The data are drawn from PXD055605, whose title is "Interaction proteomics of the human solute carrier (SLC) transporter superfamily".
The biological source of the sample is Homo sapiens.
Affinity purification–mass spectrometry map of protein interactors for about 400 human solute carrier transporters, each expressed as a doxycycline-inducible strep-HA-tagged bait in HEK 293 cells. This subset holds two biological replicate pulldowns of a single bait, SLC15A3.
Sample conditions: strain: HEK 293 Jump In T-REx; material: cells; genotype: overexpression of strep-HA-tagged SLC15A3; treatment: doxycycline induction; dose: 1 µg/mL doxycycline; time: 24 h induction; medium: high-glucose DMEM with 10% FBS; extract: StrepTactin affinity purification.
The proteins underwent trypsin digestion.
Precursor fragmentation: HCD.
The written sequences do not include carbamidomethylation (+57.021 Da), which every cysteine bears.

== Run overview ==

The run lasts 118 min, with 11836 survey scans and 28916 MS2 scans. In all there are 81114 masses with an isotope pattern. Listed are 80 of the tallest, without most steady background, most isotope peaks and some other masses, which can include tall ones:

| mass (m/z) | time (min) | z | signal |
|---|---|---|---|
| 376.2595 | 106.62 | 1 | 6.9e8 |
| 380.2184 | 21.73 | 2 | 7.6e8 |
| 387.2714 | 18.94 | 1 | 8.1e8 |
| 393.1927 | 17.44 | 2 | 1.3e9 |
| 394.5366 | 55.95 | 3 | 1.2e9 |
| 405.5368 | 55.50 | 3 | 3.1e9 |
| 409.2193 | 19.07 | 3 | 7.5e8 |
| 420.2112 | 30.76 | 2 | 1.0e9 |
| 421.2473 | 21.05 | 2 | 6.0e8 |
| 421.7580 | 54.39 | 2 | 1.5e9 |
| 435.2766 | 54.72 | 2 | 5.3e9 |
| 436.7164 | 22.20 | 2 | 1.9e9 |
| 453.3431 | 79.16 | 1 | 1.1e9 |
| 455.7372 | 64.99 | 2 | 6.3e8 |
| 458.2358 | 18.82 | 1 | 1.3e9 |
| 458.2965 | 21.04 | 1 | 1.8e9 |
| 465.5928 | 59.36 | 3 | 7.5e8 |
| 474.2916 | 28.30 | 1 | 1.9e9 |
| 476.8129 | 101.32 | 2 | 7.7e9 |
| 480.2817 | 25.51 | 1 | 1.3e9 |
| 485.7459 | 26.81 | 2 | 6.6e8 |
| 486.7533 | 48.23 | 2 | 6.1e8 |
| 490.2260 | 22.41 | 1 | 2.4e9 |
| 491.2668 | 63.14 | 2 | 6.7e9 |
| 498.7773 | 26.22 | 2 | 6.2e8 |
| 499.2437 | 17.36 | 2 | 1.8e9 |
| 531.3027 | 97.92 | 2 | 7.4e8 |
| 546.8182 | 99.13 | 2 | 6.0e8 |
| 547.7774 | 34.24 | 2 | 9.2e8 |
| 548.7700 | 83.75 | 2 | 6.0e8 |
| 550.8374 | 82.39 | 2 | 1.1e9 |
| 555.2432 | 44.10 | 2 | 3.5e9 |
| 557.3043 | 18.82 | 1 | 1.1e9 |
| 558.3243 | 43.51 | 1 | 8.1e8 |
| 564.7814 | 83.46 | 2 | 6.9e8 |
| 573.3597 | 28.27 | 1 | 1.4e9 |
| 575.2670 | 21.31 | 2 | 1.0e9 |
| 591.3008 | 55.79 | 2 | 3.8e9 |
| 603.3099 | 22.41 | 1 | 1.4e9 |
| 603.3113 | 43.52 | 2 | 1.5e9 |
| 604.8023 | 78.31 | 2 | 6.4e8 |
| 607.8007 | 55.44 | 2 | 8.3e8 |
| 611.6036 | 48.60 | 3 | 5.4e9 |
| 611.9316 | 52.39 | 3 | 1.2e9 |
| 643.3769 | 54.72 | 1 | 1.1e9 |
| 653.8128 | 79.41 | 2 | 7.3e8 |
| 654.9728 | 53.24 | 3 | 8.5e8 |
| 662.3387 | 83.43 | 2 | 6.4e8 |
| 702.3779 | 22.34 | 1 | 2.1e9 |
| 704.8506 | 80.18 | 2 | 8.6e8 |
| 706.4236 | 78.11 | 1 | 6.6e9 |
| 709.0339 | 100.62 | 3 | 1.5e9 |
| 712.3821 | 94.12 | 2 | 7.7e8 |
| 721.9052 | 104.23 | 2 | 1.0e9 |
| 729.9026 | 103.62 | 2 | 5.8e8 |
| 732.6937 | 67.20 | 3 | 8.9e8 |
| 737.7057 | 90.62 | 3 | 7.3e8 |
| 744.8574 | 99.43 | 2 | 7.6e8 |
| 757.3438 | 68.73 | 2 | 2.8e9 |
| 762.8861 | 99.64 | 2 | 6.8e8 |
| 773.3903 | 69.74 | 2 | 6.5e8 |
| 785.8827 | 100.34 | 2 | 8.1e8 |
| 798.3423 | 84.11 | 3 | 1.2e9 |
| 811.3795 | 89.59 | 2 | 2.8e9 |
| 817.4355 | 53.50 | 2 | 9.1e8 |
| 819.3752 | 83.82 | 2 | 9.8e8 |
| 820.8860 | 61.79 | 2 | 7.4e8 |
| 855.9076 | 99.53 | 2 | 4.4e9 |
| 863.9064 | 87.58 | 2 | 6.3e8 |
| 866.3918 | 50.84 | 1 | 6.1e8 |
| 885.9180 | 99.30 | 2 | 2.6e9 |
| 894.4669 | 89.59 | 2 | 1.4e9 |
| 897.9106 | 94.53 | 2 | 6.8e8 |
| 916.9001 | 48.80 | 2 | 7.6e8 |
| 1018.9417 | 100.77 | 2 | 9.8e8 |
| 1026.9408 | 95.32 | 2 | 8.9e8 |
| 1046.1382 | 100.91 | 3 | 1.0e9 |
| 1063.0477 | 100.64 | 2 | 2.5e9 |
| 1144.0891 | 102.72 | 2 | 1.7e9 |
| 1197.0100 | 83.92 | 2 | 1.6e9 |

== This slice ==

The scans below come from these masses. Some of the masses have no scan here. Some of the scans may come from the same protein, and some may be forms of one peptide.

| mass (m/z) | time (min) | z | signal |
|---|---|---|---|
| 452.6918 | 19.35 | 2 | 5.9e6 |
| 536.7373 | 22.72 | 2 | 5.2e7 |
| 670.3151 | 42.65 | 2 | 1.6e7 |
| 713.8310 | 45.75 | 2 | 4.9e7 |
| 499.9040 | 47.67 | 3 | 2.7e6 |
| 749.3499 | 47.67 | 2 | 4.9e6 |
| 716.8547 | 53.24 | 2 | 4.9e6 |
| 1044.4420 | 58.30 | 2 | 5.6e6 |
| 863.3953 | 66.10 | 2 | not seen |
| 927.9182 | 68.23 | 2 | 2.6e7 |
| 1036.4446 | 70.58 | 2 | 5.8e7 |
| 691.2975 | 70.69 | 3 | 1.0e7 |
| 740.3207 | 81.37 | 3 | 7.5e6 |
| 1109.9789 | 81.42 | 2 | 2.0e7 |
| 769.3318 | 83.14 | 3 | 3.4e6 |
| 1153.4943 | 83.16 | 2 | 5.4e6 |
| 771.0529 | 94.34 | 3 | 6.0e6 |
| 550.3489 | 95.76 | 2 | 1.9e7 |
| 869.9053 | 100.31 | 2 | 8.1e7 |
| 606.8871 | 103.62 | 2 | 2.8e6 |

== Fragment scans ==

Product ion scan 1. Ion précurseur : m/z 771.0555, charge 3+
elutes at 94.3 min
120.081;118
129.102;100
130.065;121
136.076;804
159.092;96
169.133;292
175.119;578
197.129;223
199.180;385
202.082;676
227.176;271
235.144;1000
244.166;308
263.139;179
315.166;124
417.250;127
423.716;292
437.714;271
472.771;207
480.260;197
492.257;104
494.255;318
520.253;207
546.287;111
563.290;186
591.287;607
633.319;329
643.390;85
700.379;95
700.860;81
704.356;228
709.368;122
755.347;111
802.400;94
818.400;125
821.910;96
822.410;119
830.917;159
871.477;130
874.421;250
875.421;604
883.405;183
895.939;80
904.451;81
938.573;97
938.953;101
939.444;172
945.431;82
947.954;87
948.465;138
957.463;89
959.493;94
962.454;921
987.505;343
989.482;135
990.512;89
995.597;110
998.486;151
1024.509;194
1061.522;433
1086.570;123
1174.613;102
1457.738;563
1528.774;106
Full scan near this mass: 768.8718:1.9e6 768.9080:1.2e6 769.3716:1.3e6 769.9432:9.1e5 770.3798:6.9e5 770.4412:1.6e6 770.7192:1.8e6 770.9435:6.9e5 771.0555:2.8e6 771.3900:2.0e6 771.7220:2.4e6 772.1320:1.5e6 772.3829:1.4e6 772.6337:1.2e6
Call: SNLTSFGADQVMDLGRDATRR as its M+1 isotope
Confidence: 90%
Assigned peaks: imm. F 120.081, y1 175.119, b2 202.082, b3 315.166, y8^2 472.771, y12-NH3^2 700.860, y12^2 709.368, y14^2 802.400, y15-H2O^2 821.910, y15-H2O^2 iso1 822.410, y15^2 830.917, y16-NH3^2 895.939, y16^2 904.451, y17-H2O^2 938.953, y17-NH3^2 939.444, y17^2 947.954, y18-H2O^2 989.482, y18^2 998.486

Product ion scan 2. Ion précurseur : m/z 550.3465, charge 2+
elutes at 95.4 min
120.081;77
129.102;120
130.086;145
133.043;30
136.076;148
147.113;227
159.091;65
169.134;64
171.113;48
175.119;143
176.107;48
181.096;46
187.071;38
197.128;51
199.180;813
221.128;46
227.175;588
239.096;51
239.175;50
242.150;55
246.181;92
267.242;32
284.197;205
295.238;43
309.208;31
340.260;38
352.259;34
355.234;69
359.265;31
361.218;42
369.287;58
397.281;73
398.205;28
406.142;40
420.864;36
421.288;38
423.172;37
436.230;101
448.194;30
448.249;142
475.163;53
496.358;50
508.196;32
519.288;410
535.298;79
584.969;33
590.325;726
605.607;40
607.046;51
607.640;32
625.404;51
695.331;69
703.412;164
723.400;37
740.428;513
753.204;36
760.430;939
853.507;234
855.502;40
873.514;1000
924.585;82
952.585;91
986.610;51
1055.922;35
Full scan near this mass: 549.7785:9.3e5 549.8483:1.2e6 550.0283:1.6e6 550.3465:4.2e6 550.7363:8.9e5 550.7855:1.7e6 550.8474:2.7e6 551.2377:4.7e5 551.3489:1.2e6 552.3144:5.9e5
Call: LLLGLAASSVR
Confidence: 99%
Assigned peaks: int(LG) 171.113, y1 175.119, a2 199.180, b2 227.175, int(GLA) 242.150, int(LLG) 284.197, b3 340.260, int(LGLA) 355.234, y3 361.218, a4 369.287, b4 397.281, y4 448.249, y5 519.288, y6 590.325, y7 703.412, y8 760.430, y9-H2O 855.502, y9 873.514, y10 986.610

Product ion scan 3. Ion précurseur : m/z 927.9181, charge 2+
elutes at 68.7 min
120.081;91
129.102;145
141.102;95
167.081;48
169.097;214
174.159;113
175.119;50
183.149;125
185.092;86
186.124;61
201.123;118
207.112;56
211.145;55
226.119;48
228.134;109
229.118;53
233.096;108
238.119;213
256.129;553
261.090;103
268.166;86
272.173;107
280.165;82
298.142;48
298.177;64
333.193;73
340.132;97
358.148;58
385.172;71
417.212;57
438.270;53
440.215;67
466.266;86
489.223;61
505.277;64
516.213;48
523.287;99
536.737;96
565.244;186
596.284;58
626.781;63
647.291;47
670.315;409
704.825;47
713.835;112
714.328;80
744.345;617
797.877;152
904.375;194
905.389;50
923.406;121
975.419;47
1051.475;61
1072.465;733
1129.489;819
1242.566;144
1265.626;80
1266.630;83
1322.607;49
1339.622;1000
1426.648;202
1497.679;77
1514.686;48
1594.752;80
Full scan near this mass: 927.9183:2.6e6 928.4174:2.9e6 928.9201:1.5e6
Call: EMPASPLGPACPSAGCPR
Confidence: 99%
Assigned peaks: int(PA-CO) 141.102, int(SP-H2O) 167.081, int(PA) 169.097, y1 175.119, int(PL-CO) 183.149, int(SP) 185.092, int(PL) 211.145, int(GPA) 226.119, a2 233.096, int(PAS-H2O) 238.119, int(PAS) 256.129, b2 261.090, int(PLG) 268.166, y2 272.173, int(SPL-H2O) 280.165, int(SPL) 298.177, b3-H2O 340.132, b3 358.148, int(PASPL) 466.266, y4 489.223, b5 516.213, int(PASPLG) 523.287, y10^2 536.737, y11^2 565.244, int(PLGPAC) 596.284, y6 647.291, y13^2 670.315, y14-H2O^2 704.825, y14^2 713.835, y7 744.345, y16^2 797.877, y8 904.375, y9 975.419, y10 1072.465, y11 1129.489, y12 1242.566, y13-NH3 1322.607, y13 1339.622, y14 1426.648, y15 1497.679, y16 1594.752

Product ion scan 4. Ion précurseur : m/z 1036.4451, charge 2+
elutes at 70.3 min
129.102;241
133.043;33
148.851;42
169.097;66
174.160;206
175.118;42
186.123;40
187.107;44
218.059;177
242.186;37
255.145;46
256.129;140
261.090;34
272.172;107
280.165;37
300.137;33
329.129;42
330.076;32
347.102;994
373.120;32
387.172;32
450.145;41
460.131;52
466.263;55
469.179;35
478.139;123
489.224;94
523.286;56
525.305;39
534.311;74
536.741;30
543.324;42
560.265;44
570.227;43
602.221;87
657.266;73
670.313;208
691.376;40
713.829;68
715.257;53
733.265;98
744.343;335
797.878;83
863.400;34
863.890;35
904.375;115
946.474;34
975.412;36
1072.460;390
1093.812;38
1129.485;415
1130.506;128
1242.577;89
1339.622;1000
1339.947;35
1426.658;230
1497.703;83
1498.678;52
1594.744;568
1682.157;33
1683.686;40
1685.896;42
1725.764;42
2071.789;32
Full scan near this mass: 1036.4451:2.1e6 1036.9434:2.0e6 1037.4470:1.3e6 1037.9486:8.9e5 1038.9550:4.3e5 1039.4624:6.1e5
Relative to scan 3, this peptide measures about 217.05 Da heavier. The peaks in common include scan 3's y12, y13, y13^2, y14, y14^2, y15, y16 and y16^2. Moved by the same mass: scan 3's b2 to 478.139 (b4 here), b5 to 733.265 (b7 here).
Call: CGEMPASPLGPACPSAGCPR
Confidence: 99%
Assigned peaks: a1 133.043, int(PA) 169.097, y1 175.118, b2 218.059, y2-NH3 255.145, int(PAS) 256.129, int(EM) 261.090, y2 272.172, int(MPA) 300.137, int(PAC) 329.129, b3 347.102, int(MPAS) 387.172, a4 450.145, b4-H2O 460.131, int(PASPL) 466.263, b4 478.139, y4 489.224, int(PASPLG) 523.286, y10^2 536.741, y5 560.265, y13^2 670.313, y14^2 713.829, b7-H2O 715.257, b7 733.265, y7 744.343, y16^2 797.878, y17^2 863.400, y8 904.375, y9 975.412, y10 1072.460, y11 1129.485, y12 1242.577, y13 1339.622, y14 1426.658, y15 1497.703, y16 1594.744, y17 1725.764

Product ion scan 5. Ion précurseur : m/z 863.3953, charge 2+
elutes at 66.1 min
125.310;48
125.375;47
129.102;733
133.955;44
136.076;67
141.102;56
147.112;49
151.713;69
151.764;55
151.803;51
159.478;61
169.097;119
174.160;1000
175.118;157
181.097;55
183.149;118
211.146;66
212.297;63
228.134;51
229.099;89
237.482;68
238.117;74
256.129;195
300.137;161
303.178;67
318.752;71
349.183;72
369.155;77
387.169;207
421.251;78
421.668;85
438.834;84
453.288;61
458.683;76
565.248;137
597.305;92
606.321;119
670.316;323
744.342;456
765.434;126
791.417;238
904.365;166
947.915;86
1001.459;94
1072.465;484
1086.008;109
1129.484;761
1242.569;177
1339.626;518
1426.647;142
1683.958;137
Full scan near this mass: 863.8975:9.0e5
Against scan 3, this peptide measures about 129.05 Da lighter. The peaks in common include scan 3's y8, y10, y11, y11^2, y12, y13, y13^2 and y14. Shifted by that mass: that scan's b3 to 229.099 (b2 here), b5 to 387.169 (b4 here).
Call: MPASPLGPACPSAGCPR
Confidence: 99%
Assigned peaks: int(PA-CO) 141.102, int(PA) 169.097, y1 175.118, int(PL-CO) 183.149, int(PL) 211.146, b2 229.099, int(PAS-H2O) 238.117, int(PAS) 256.129, b3 300.137, b4-H2O 369.155, b4 387.169, y11^2 565.248, b6 597.305, y13^2 670.316, y7 744.342, y8 904.365, y10 1072.465, y11 1129.484, y12 1242.569, y13 1339.626, y14 1426.647

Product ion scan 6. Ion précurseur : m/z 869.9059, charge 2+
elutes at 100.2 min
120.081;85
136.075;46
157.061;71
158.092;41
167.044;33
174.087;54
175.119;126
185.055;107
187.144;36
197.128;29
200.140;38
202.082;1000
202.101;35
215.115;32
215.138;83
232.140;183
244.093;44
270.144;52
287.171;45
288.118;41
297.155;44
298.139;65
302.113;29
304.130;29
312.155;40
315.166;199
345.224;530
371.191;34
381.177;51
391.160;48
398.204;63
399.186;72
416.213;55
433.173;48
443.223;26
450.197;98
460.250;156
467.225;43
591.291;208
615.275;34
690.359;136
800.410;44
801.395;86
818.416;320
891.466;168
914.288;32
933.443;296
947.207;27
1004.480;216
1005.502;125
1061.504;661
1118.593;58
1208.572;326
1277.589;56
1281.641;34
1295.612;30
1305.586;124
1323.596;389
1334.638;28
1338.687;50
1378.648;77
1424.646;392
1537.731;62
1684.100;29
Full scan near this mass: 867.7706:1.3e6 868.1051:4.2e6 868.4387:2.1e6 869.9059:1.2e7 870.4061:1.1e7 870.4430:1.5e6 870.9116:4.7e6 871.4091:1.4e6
Call: SNLTS(+27.99)FGADQVMDLGR
Confidence: 90%
Assigned peaks: imm. F 120.081, y1-NH3 158.092, a2 174.087, y1 175.119, b2-NH3 185.055, int(LT-CO) 187.144, int(LT-H2O) 197.128, b2 202.082, y2-NH3 215.115, int(LT) 215.138, y2 232.140, int(DQ) 244.093, a3 287.171, b3-H2O 297.155, b3-NH3 298.139, b3 315.166, y3 345.224, int(S(+27.99)FGA) 391.160, b4-H2O 398.204, b4-NH3 399.186, b4 416.213, y4-NH3 443.223, y4 460.250, y8^2 467.225, y5 591.291, y6 690.359, y7-H2O 800.410, y7-NH3 801.395, y7 818.416, y8 933.443, y9 1004.480, y10 1061.504, y11 1208.572, y12-H2O 1305.586, y12 1323.596, y13 1424.646, y14 1537.731

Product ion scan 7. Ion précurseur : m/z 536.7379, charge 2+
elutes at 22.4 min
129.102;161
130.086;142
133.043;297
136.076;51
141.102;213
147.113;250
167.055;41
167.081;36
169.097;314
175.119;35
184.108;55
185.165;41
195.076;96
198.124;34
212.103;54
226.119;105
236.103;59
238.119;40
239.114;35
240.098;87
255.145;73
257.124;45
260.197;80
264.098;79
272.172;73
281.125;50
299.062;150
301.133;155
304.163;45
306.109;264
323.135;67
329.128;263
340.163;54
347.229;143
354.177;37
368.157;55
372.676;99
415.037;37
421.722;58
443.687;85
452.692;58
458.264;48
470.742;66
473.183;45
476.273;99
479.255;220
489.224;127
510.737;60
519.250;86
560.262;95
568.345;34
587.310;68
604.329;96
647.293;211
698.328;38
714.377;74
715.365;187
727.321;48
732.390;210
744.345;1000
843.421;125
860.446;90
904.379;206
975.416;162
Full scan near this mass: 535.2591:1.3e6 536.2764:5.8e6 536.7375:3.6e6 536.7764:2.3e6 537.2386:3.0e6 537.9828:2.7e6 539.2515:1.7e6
Compared with scan 5, the neutral mass is about 653.31 Da lighter. Shared peaks include scan 5's y1, y7 and y8.
Call: PACPSAGCPR
Confidence: 99%
Assigned peaks: imm. C(cam) 133.043, a2 141.102, b2 169.097, y1 175.119, y2-NH3 255.145, y2 272.172, a3 301.133, b3 329.128, y7^2 372.676, y8-H2O^2 443.687, y8^2 452.692, int(PSAGC) 473.183, y4 489.224, y5 560.262, y6 647.293, y7-NH3 727.321, y7 744.345, y8 904.379, y9 975.416

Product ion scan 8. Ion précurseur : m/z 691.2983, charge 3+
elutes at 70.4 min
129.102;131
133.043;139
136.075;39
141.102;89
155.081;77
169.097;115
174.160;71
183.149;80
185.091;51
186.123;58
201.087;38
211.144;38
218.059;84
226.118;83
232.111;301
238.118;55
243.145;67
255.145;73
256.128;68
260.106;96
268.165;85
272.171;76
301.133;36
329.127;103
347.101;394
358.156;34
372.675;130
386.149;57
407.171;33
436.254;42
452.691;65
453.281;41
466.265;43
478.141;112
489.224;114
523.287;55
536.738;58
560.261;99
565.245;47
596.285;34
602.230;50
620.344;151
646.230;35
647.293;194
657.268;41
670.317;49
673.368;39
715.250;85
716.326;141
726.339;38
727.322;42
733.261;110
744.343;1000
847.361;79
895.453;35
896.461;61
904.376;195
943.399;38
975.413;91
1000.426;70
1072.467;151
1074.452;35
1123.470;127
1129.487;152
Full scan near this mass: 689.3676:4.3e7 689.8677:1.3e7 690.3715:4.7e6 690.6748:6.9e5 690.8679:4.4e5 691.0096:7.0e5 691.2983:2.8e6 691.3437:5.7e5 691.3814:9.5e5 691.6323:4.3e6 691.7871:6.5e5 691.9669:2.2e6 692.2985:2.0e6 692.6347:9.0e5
Same neutral mass as scan 4, at another charge and at about the same time. Shared peaks include scan 4's y5, y7, y8, y9, y10, y10^2, y11 and y13^2.
Call: CGEMPASPLGPACPSAGCPR
Confidence: 99%
Assigned peaks: a1 133.043, int(PA-CO) 141.102, int(GP) 155.081, int(PA) 169.097, int(PL-CO) 183.149, int(SP) 185.091, int(PL) 211.144, b2 218.059, int(GPA) 226.118, int(PAS-H2O) 238.118, y2-NH3 255.145, int(PAS) 256.128, int(PLG) 268.165, y2 272.171, int(PAC) 329.127, b3 347.101, y7^2 372.675, int(GPAC) 386.149, int(PLGPA) 436.254, y8^2 452.691, int(PASPL) 466.265, b4 478.141, y4 489.224, int(PASPLG) 523.287, y10^2 536.738, y5 560.261, y11^2 565.245, int(PLGPAC) 596.285, b6 646.230, y6 647.293, y13^2 670.317, b7-H2O 715.250, y7-H2O 726.339, y7-NH3 727.322, b7 733.261, y7 744.343, y8 904.376, b9 943.399, y9 975.413, b10 1000.426, y10 1072.467, y11 1129.487

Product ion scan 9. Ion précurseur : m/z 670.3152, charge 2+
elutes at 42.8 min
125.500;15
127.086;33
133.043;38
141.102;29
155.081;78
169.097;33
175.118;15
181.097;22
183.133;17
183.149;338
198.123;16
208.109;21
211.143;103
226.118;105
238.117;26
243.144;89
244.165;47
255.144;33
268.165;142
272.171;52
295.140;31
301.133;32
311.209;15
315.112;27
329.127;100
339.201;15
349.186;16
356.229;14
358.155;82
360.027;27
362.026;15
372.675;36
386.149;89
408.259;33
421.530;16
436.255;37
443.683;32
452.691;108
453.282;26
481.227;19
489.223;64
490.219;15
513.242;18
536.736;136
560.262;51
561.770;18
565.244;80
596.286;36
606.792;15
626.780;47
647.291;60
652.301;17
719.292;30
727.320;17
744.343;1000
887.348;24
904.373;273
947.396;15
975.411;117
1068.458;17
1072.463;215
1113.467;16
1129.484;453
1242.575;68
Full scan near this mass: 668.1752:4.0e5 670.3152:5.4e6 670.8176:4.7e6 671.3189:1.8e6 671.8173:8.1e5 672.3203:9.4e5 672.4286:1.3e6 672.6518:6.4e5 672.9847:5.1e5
Against scan 7, the neutral mass is about 267.15 Da heavier. The peaks in common include that scan's y4, y5, y6, y7, y7^2, y8, y8^2 and y9. Shifted by that mass: that scan's b2 to 436.255 (b5 here), b3 to 596.286 (b6 here).
Call: PLGPACPSAGCPR
Confidence: 99%
Assigned peaks: int(GP-CO) 127.086, imm. C(cam) 133.043, int(PA-CO) 141.102, int(GP) 155.081, int(PA) 169.097, y1 175.118, a2 183.149, b2 211.143, int(GPA) 226.118, y2-NH3 255.144, b3 268.165, y2 272.171, int(GCP) 315.112, int(PAC) 329.127, int(LGPA) 339.201, y7^2 372.675, int(GPAC) 386.149, a5 408.259, b5 436.255, y8-H2O^2 443.683, y8^2 452.691, y4 489.223, y10^2 536.736, y5 560.262, y11^2 565.244, b6 596.286, y6 647.291, y7-NH3 727.320, y7 744.343, y8-NH3 887.348, y8 904.373, y9 975.411, b11 1068.458, y10 1072.463, y11 1129.484, y12 1242.575

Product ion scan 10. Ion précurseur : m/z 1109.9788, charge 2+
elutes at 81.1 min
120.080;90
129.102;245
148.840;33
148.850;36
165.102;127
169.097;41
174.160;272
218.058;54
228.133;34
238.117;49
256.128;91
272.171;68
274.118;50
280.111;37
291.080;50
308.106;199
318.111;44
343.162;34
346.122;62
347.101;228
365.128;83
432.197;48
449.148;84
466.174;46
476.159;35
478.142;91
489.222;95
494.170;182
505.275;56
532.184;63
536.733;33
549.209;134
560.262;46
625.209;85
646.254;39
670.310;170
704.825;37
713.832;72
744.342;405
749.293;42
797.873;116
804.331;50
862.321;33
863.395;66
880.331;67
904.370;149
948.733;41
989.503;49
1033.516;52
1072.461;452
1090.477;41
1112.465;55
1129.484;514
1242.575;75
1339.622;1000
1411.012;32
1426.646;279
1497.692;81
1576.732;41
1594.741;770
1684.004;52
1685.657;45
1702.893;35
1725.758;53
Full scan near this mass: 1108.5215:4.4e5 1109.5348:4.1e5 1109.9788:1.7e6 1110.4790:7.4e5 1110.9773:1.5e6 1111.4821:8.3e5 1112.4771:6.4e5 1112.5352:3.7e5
Against scan 4, this peptide measures about 147.07 Da heavier. Shared peaks include scan 4's y13, y13^2, y14, y14^2, y15, y16, y16^2 and y17^2. Moved by the same mass: that scan's b2 to 365.128 (b3 here), b3 to 494.170 (b4 here), b4 to 625.209 (b5 here), b7 to 880.331 (b8 here).
Call: FCGEMPASPLGPACPSAGCPR
Confidence: 99%
Assigned peaks: imm. F 120.080, int(PA) 169.097, int(CG) 218.058, int(PAS-H2O) 238.117, int(PAS) 256.128, y2 272.171, a2 280.111, b2 308.106, int(GEM) 318.111, int(CGE) 347.101, b3 365.128, y3 432.197, a4 466.174, b4-H2O 476.159, int(CGEM) 478.142, y4 489.222, b4 494.170, y10^2 536.733, y5 560.262, b5 625.209, y13^2 670.310, y14-H2O^2 704.825, y14^2 713.832, y7 744.342, y16^2 797.873, b8-H2O 862.321, y17^2 863.395, b8 880.331, y8 904.370, y10 1072.461, b10 1090.477, y11-NH3 1112.465, y11 1129.484, y12 1242.575, y13 1339.622, y14 1426.646, y15 1497.692, y16-H2O 1576.732, y16 1594.741

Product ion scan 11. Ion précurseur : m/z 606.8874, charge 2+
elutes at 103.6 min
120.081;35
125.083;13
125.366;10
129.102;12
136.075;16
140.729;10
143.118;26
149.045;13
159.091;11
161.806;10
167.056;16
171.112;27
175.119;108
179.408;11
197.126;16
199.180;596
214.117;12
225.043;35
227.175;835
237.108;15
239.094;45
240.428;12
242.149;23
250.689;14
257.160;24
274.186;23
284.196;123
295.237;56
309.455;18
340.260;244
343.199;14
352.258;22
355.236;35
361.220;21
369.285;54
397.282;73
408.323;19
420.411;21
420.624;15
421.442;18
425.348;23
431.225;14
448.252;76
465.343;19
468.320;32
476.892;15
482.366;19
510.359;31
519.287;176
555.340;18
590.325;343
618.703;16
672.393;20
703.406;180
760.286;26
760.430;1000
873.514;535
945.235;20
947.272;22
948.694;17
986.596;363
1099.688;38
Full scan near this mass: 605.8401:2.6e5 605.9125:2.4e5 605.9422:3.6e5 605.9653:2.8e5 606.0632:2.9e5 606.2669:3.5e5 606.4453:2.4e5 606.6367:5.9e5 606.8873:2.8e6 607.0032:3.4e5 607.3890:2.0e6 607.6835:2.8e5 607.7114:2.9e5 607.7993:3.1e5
Compared with scan 2, the neutral mass is about 113.08 Da heavier. Shared peaks include scan 2's y3, y4, y5, y6, y7, y8, y9 and y10. Moved by the same mass: scan 2's b4 to 510.359 (b5 here).
Call: LLLLGLAASSVR
Confidence: 99%
Assigned peaks: int(LG-CO) 143.118, int(LG) 171.112, y1 175.119, a2 199.180, b2 227.175, int(GLA) 242.149, y2-NH3 257.160, y2 274.186, int(LLG) 284.196, b3 340.260, y7-H2O^2 343.199, int(LGLA) 355.236, y3 361.220, int(LLLG) 397.282, y4-NH3 431.225, y4 448.252, a5 482.366, b5 510.359, y5 519.287, y6 590.325, y7 703.406, y8 760.430, y9 873.514, y10 986.596, y11 1099.688

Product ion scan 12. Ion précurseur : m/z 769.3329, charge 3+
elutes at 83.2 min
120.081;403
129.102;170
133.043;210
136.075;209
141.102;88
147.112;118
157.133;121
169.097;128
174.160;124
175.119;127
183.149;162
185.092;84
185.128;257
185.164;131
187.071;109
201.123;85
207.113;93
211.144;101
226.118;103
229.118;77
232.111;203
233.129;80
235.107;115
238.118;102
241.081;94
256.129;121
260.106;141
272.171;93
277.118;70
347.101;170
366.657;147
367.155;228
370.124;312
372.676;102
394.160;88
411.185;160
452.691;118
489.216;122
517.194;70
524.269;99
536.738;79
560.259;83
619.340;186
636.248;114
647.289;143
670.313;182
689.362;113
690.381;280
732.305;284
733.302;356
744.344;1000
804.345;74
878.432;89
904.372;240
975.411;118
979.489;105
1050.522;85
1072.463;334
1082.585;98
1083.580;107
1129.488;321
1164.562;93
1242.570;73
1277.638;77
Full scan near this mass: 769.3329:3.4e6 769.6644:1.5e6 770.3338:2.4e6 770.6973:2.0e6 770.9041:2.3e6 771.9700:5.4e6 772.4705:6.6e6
Relative to scan 10, the neutral mass is about 87.03 Da heavier. Shared peaks include that scan's y5, y7, y8, y10, y10^2, y11, y12 and y13^2.
Call: SFCGEMPASPLGPACPSAGCPR
Confidence: 99%
Assigned peaks: imm. F 120.081, imm. C(cam) 133.043, y1 175.119, a2 207.113, int(GPA) 226.118, b2 235.107, int(PAS-H2O) 238.118, int(PAS) 256.129, y2 272.171, int(CGE) 347.101, y7^2 372.676, y8^2 452.691, y10^2 536.738, y5 560.259, y6 647.289, y13^2 670.313, y7 744.344, y8 904.372, y9 975.411, y10 1072.463, y11 1129.488, y12 1242.570

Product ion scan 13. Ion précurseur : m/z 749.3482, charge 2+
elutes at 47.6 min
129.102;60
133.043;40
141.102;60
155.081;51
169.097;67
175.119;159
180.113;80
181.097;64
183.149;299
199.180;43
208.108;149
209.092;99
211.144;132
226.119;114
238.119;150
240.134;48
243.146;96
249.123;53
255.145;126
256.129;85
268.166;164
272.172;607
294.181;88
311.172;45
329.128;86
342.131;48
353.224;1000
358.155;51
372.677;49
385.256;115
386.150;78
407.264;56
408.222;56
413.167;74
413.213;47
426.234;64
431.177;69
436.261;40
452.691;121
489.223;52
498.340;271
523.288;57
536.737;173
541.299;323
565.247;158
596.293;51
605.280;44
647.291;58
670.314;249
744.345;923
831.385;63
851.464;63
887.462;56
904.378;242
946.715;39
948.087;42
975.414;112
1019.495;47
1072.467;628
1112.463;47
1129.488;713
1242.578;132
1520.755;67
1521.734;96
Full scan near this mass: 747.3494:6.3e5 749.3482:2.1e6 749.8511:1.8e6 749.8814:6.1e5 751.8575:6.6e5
Against scan 9, this peptide measures about 158.07 Da heavier. The peaks in common include that scan's y8, y8^2, y9, y10, y10^2, y11, y11^2 and y12. Shifted by that mass: scan 9's b3 to 426.234 (b5 here).
Call: ASPLGPACPSAGCPR
Confidence: 99%
Assigned peaks: imm. C(cam) 133.043, int(PA-CO) 141.102, int(GP) 155.081, int(PA) 169.097, y1 175.119, int(PL-CO) 183.149, int(PL) 211.144, int(GPA) 226.119, b3-H2O 238.119, y2-NH3 255.145, b3 256.129, int(PLG) 268.166, y2 272.172, int(PAC) 329.128, y7^2 372.677, int(GPAC) 386.150, b5-H2O 408.222, b5 426.234, y8^2 452.691, y4 489.223, b6 523.288, y10^2 536.737, y11^2 565.247, y6 647.291, y13^2 670.314, y7 744.345, y8 904.378, y9 975.414, y10 1072.467, y11-NH3 1112.463, y11 1129.488, y12 1242.578

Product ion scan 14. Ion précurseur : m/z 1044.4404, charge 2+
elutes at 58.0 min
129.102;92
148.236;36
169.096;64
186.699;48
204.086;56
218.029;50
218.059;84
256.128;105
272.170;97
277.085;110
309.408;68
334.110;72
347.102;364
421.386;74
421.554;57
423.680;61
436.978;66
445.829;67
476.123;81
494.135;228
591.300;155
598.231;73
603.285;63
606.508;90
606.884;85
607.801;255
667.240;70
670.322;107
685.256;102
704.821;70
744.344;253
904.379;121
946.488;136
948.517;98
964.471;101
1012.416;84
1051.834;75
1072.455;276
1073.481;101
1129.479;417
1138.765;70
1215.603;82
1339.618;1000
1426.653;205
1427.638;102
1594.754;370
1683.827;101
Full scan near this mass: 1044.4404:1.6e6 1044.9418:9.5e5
Relative to scan 4, the neutral mass is about 15.99 Da heavier. Shared peaks include that scan's y7, y8, y10, y11, y13, y13^2, y14 and y16. Shifted by that mass: scan 4's b4 to 494.135.
Call: CGEM(+15.99)PASPLGPACPSAGCPR
Confidence: 99%
Assigned peaks: int(PA) 169.096, b2 218.059, int(PAS) 256.128, y2 272.170, int(EM(+15.99)) 277.085, b3 347.102, b4-H2O 476.123, b4 494.135, b6-CH4SO 598.231, y13^2 670.322, b7-CH4SO 685.256, y14-H2O^2 704.821, y7 744.344, y8 904.379, y10 1072.455, y11 1129.479, y13 1339.618, y14 1426.653, y16 1594.754

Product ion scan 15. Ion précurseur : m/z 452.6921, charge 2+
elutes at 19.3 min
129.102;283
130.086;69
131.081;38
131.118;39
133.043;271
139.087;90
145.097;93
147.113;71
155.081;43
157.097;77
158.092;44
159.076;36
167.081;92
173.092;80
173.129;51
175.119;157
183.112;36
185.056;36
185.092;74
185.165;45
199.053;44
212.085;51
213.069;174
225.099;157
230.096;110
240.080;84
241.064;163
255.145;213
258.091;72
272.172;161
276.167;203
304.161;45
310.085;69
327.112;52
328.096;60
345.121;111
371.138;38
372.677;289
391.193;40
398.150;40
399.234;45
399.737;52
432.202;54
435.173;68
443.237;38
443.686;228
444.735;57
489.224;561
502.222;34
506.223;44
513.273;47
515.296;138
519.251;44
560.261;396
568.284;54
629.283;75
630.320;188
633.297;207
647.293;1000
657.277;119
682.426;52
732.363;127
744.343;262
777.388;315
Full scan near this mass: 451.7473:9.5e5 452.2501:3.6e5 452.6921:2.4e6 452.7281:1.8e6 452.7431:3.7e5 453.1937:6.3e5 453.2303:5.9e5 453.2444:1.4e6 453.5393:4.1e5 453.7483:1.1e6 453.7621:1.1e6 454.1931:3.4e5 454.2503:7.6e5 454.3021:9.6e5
Compared with scan 7, the neutral mass is about 168.09 Da lighter. Shared peaks include scan 7's y1, y2, y4, y5, y6, y7 and y7^2.
Call: CPSAGCPR
Confidence: 99%
Assigned peaks: int(SA-CO) 131.081, a1 133.043, int(PS-CO) 157.097, y1-NH3 158.092, int(SA) 159.076, int(PS-H2O) 167.081, y1 175.119, int(PS) 185.092, a2 230.096, b2-H2O 240.080, y2-NH3 255.145, b2 258.091, y2 272.172, b3-H2O 327.112, b3 345.121, y7^2 372.677, b4-H2O 398.150, y3 432.202, parent-H2O^2 443.686, y4 489.224, y5 560.261, y6-H2O 629.283, y6 647.293, y7 744.343

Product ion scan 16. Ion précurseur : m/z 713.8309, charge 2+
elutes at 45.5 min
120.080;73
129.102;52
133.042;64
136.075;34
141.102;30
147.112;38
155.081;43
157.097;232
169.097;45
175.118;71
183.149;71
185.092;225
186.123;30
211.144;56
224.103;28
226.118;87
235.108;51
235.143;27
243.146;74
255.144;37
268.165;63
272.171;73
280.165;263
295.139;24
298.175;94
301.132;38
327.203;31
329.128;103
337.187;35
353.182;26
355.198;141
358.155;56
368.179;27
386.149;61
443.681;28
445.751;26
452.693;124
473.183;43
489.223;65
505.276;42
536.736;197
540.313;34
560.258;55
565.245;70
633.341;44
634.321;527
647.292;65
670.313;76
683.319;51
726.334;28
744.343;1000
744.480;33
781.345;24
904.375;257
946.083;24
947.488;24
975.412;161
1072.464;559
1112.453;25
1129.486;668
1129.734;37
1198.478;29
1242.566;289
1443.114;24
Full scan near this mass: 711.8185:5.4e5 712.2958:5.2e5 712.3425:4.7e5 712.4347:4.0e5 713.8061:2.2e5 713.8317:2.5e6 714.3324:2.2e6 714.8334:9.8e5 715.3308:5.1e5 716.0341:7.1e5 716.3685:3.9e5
Compared with scan 13, the neutral mass is about 71.03 Da lighter. Shared peaks include scan 13's y8^2, y9, y10, y10^2, y11, y11^2, y12 and y13^2. Shifted by that mass: that scan's b3 to 185.092 (b2 here), b5 to 355.198 (b4 here).
Call: SPLGPACPSAGCPR
Confidence: 99%
Assigned peaks: imm. C(cam) 133.042, int(PA-CO) 141.102, int(GP) 155.081, a2 157.097, int(PA) 169.097, y1 175.118, int(PL-CO) 183.149, b2 185.092, int(PL) 211.144, int(GPA) 226.118, y2-NH3 255.144, int(PLG) 268.165, y2 272.171, b3-H2O 280.165, b3 298.175, a4 327.203, int(PAC) 329.128, b4-H2O 337.187, b4 355.198, int(GPAC) 386.149, y8-H2O^2 443.681, y8^2 452.693, int(PSAGC) 473.183, y4 489.223, b6-H2O 505.276, y10^2 536.736, y5 560.258, y11^2 565.245, y6 647.292, y13^2 670.313, b7 683.319, y7-H2O 726.334, y7 744.343, y8 904.375, y9 975.412, y10 1072.464, y11-NH3 1112.453, y11 1129.486, y12 1242.566

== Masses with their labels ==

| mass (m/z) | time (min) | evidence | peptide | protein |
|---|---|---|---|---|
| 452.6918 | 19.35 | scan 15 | CPSAGCPR | SLC15A3 |
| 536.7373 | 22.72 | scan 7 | PACPSAGCPR | SLC15A3 |
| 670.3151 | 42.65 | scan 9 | PLGPACPSAGCPR | SLC15A3 |
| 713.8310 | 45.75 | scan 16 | SPLGPACPSAGCPR | SLC15A3 |
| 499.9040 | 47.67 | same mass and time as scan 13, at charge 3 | ASPLGPACPSAGCPR | SLC15A3 |
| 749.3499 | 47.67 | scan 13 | ASPLGPACPSAGCPR | SLC15A3 |
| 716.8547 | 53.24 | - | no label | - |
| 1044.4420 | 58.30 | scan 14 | CGEM(+15.99)PASPLGPACPSAGCPR | SLC15A3 |
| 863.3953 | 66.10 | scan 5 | MPASPLGPACPSAGCPR | SLC15A3 |
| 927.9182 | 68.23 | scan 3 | EMPASPLGPACPSAGCPR | SLC15A3 |
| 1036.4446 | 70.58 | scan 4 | CGEMPASPLGPACPSAGCPR | SLC15A3 |
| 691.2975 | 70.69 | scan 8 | CGEMPASPLGPACPSAGCPR | SLC15A3 |
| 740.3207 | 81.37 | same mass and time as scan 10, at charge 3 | FCGEMPASPLGPACPSAGCPR | SLC15A3 |
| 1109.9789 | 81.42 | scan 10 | FCGEMPASPLGPACPSAGCPR | SLC15A3 |
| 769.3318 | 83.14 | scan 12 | SFCGEMPASPLGPACPSAGCPR | SLC15A3 |
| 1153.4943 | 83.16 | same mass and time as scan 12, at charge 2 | SFCGEMPASPLGPACPSAGCPR | SLC15A3 |
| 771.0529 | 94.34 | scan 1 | SNLTSFGADQVMDLGRDATRR as its M+1 isotope | SLC15A3 |
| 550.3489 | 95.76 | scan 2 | LLLGLAASSVR | SLC15A3 |
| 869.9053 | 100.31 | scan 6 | SNLTS(+27.99)FGADQVMDLGR | SLC15A3 |
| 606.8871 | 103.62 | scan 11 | LLLLGLAASSVR | SLC15A3 |

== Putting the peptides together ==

- Scans 1, 2, 3, 4, 5, 6, 7, 8, 9, 10, 11, 12, 13, 14, 15 and 16: 14 peptides of Solute carrier family 15 member 3 (SLC15A3, Q8IY34). These scans cover residues 129-150 and 165-197 of its 581 residues.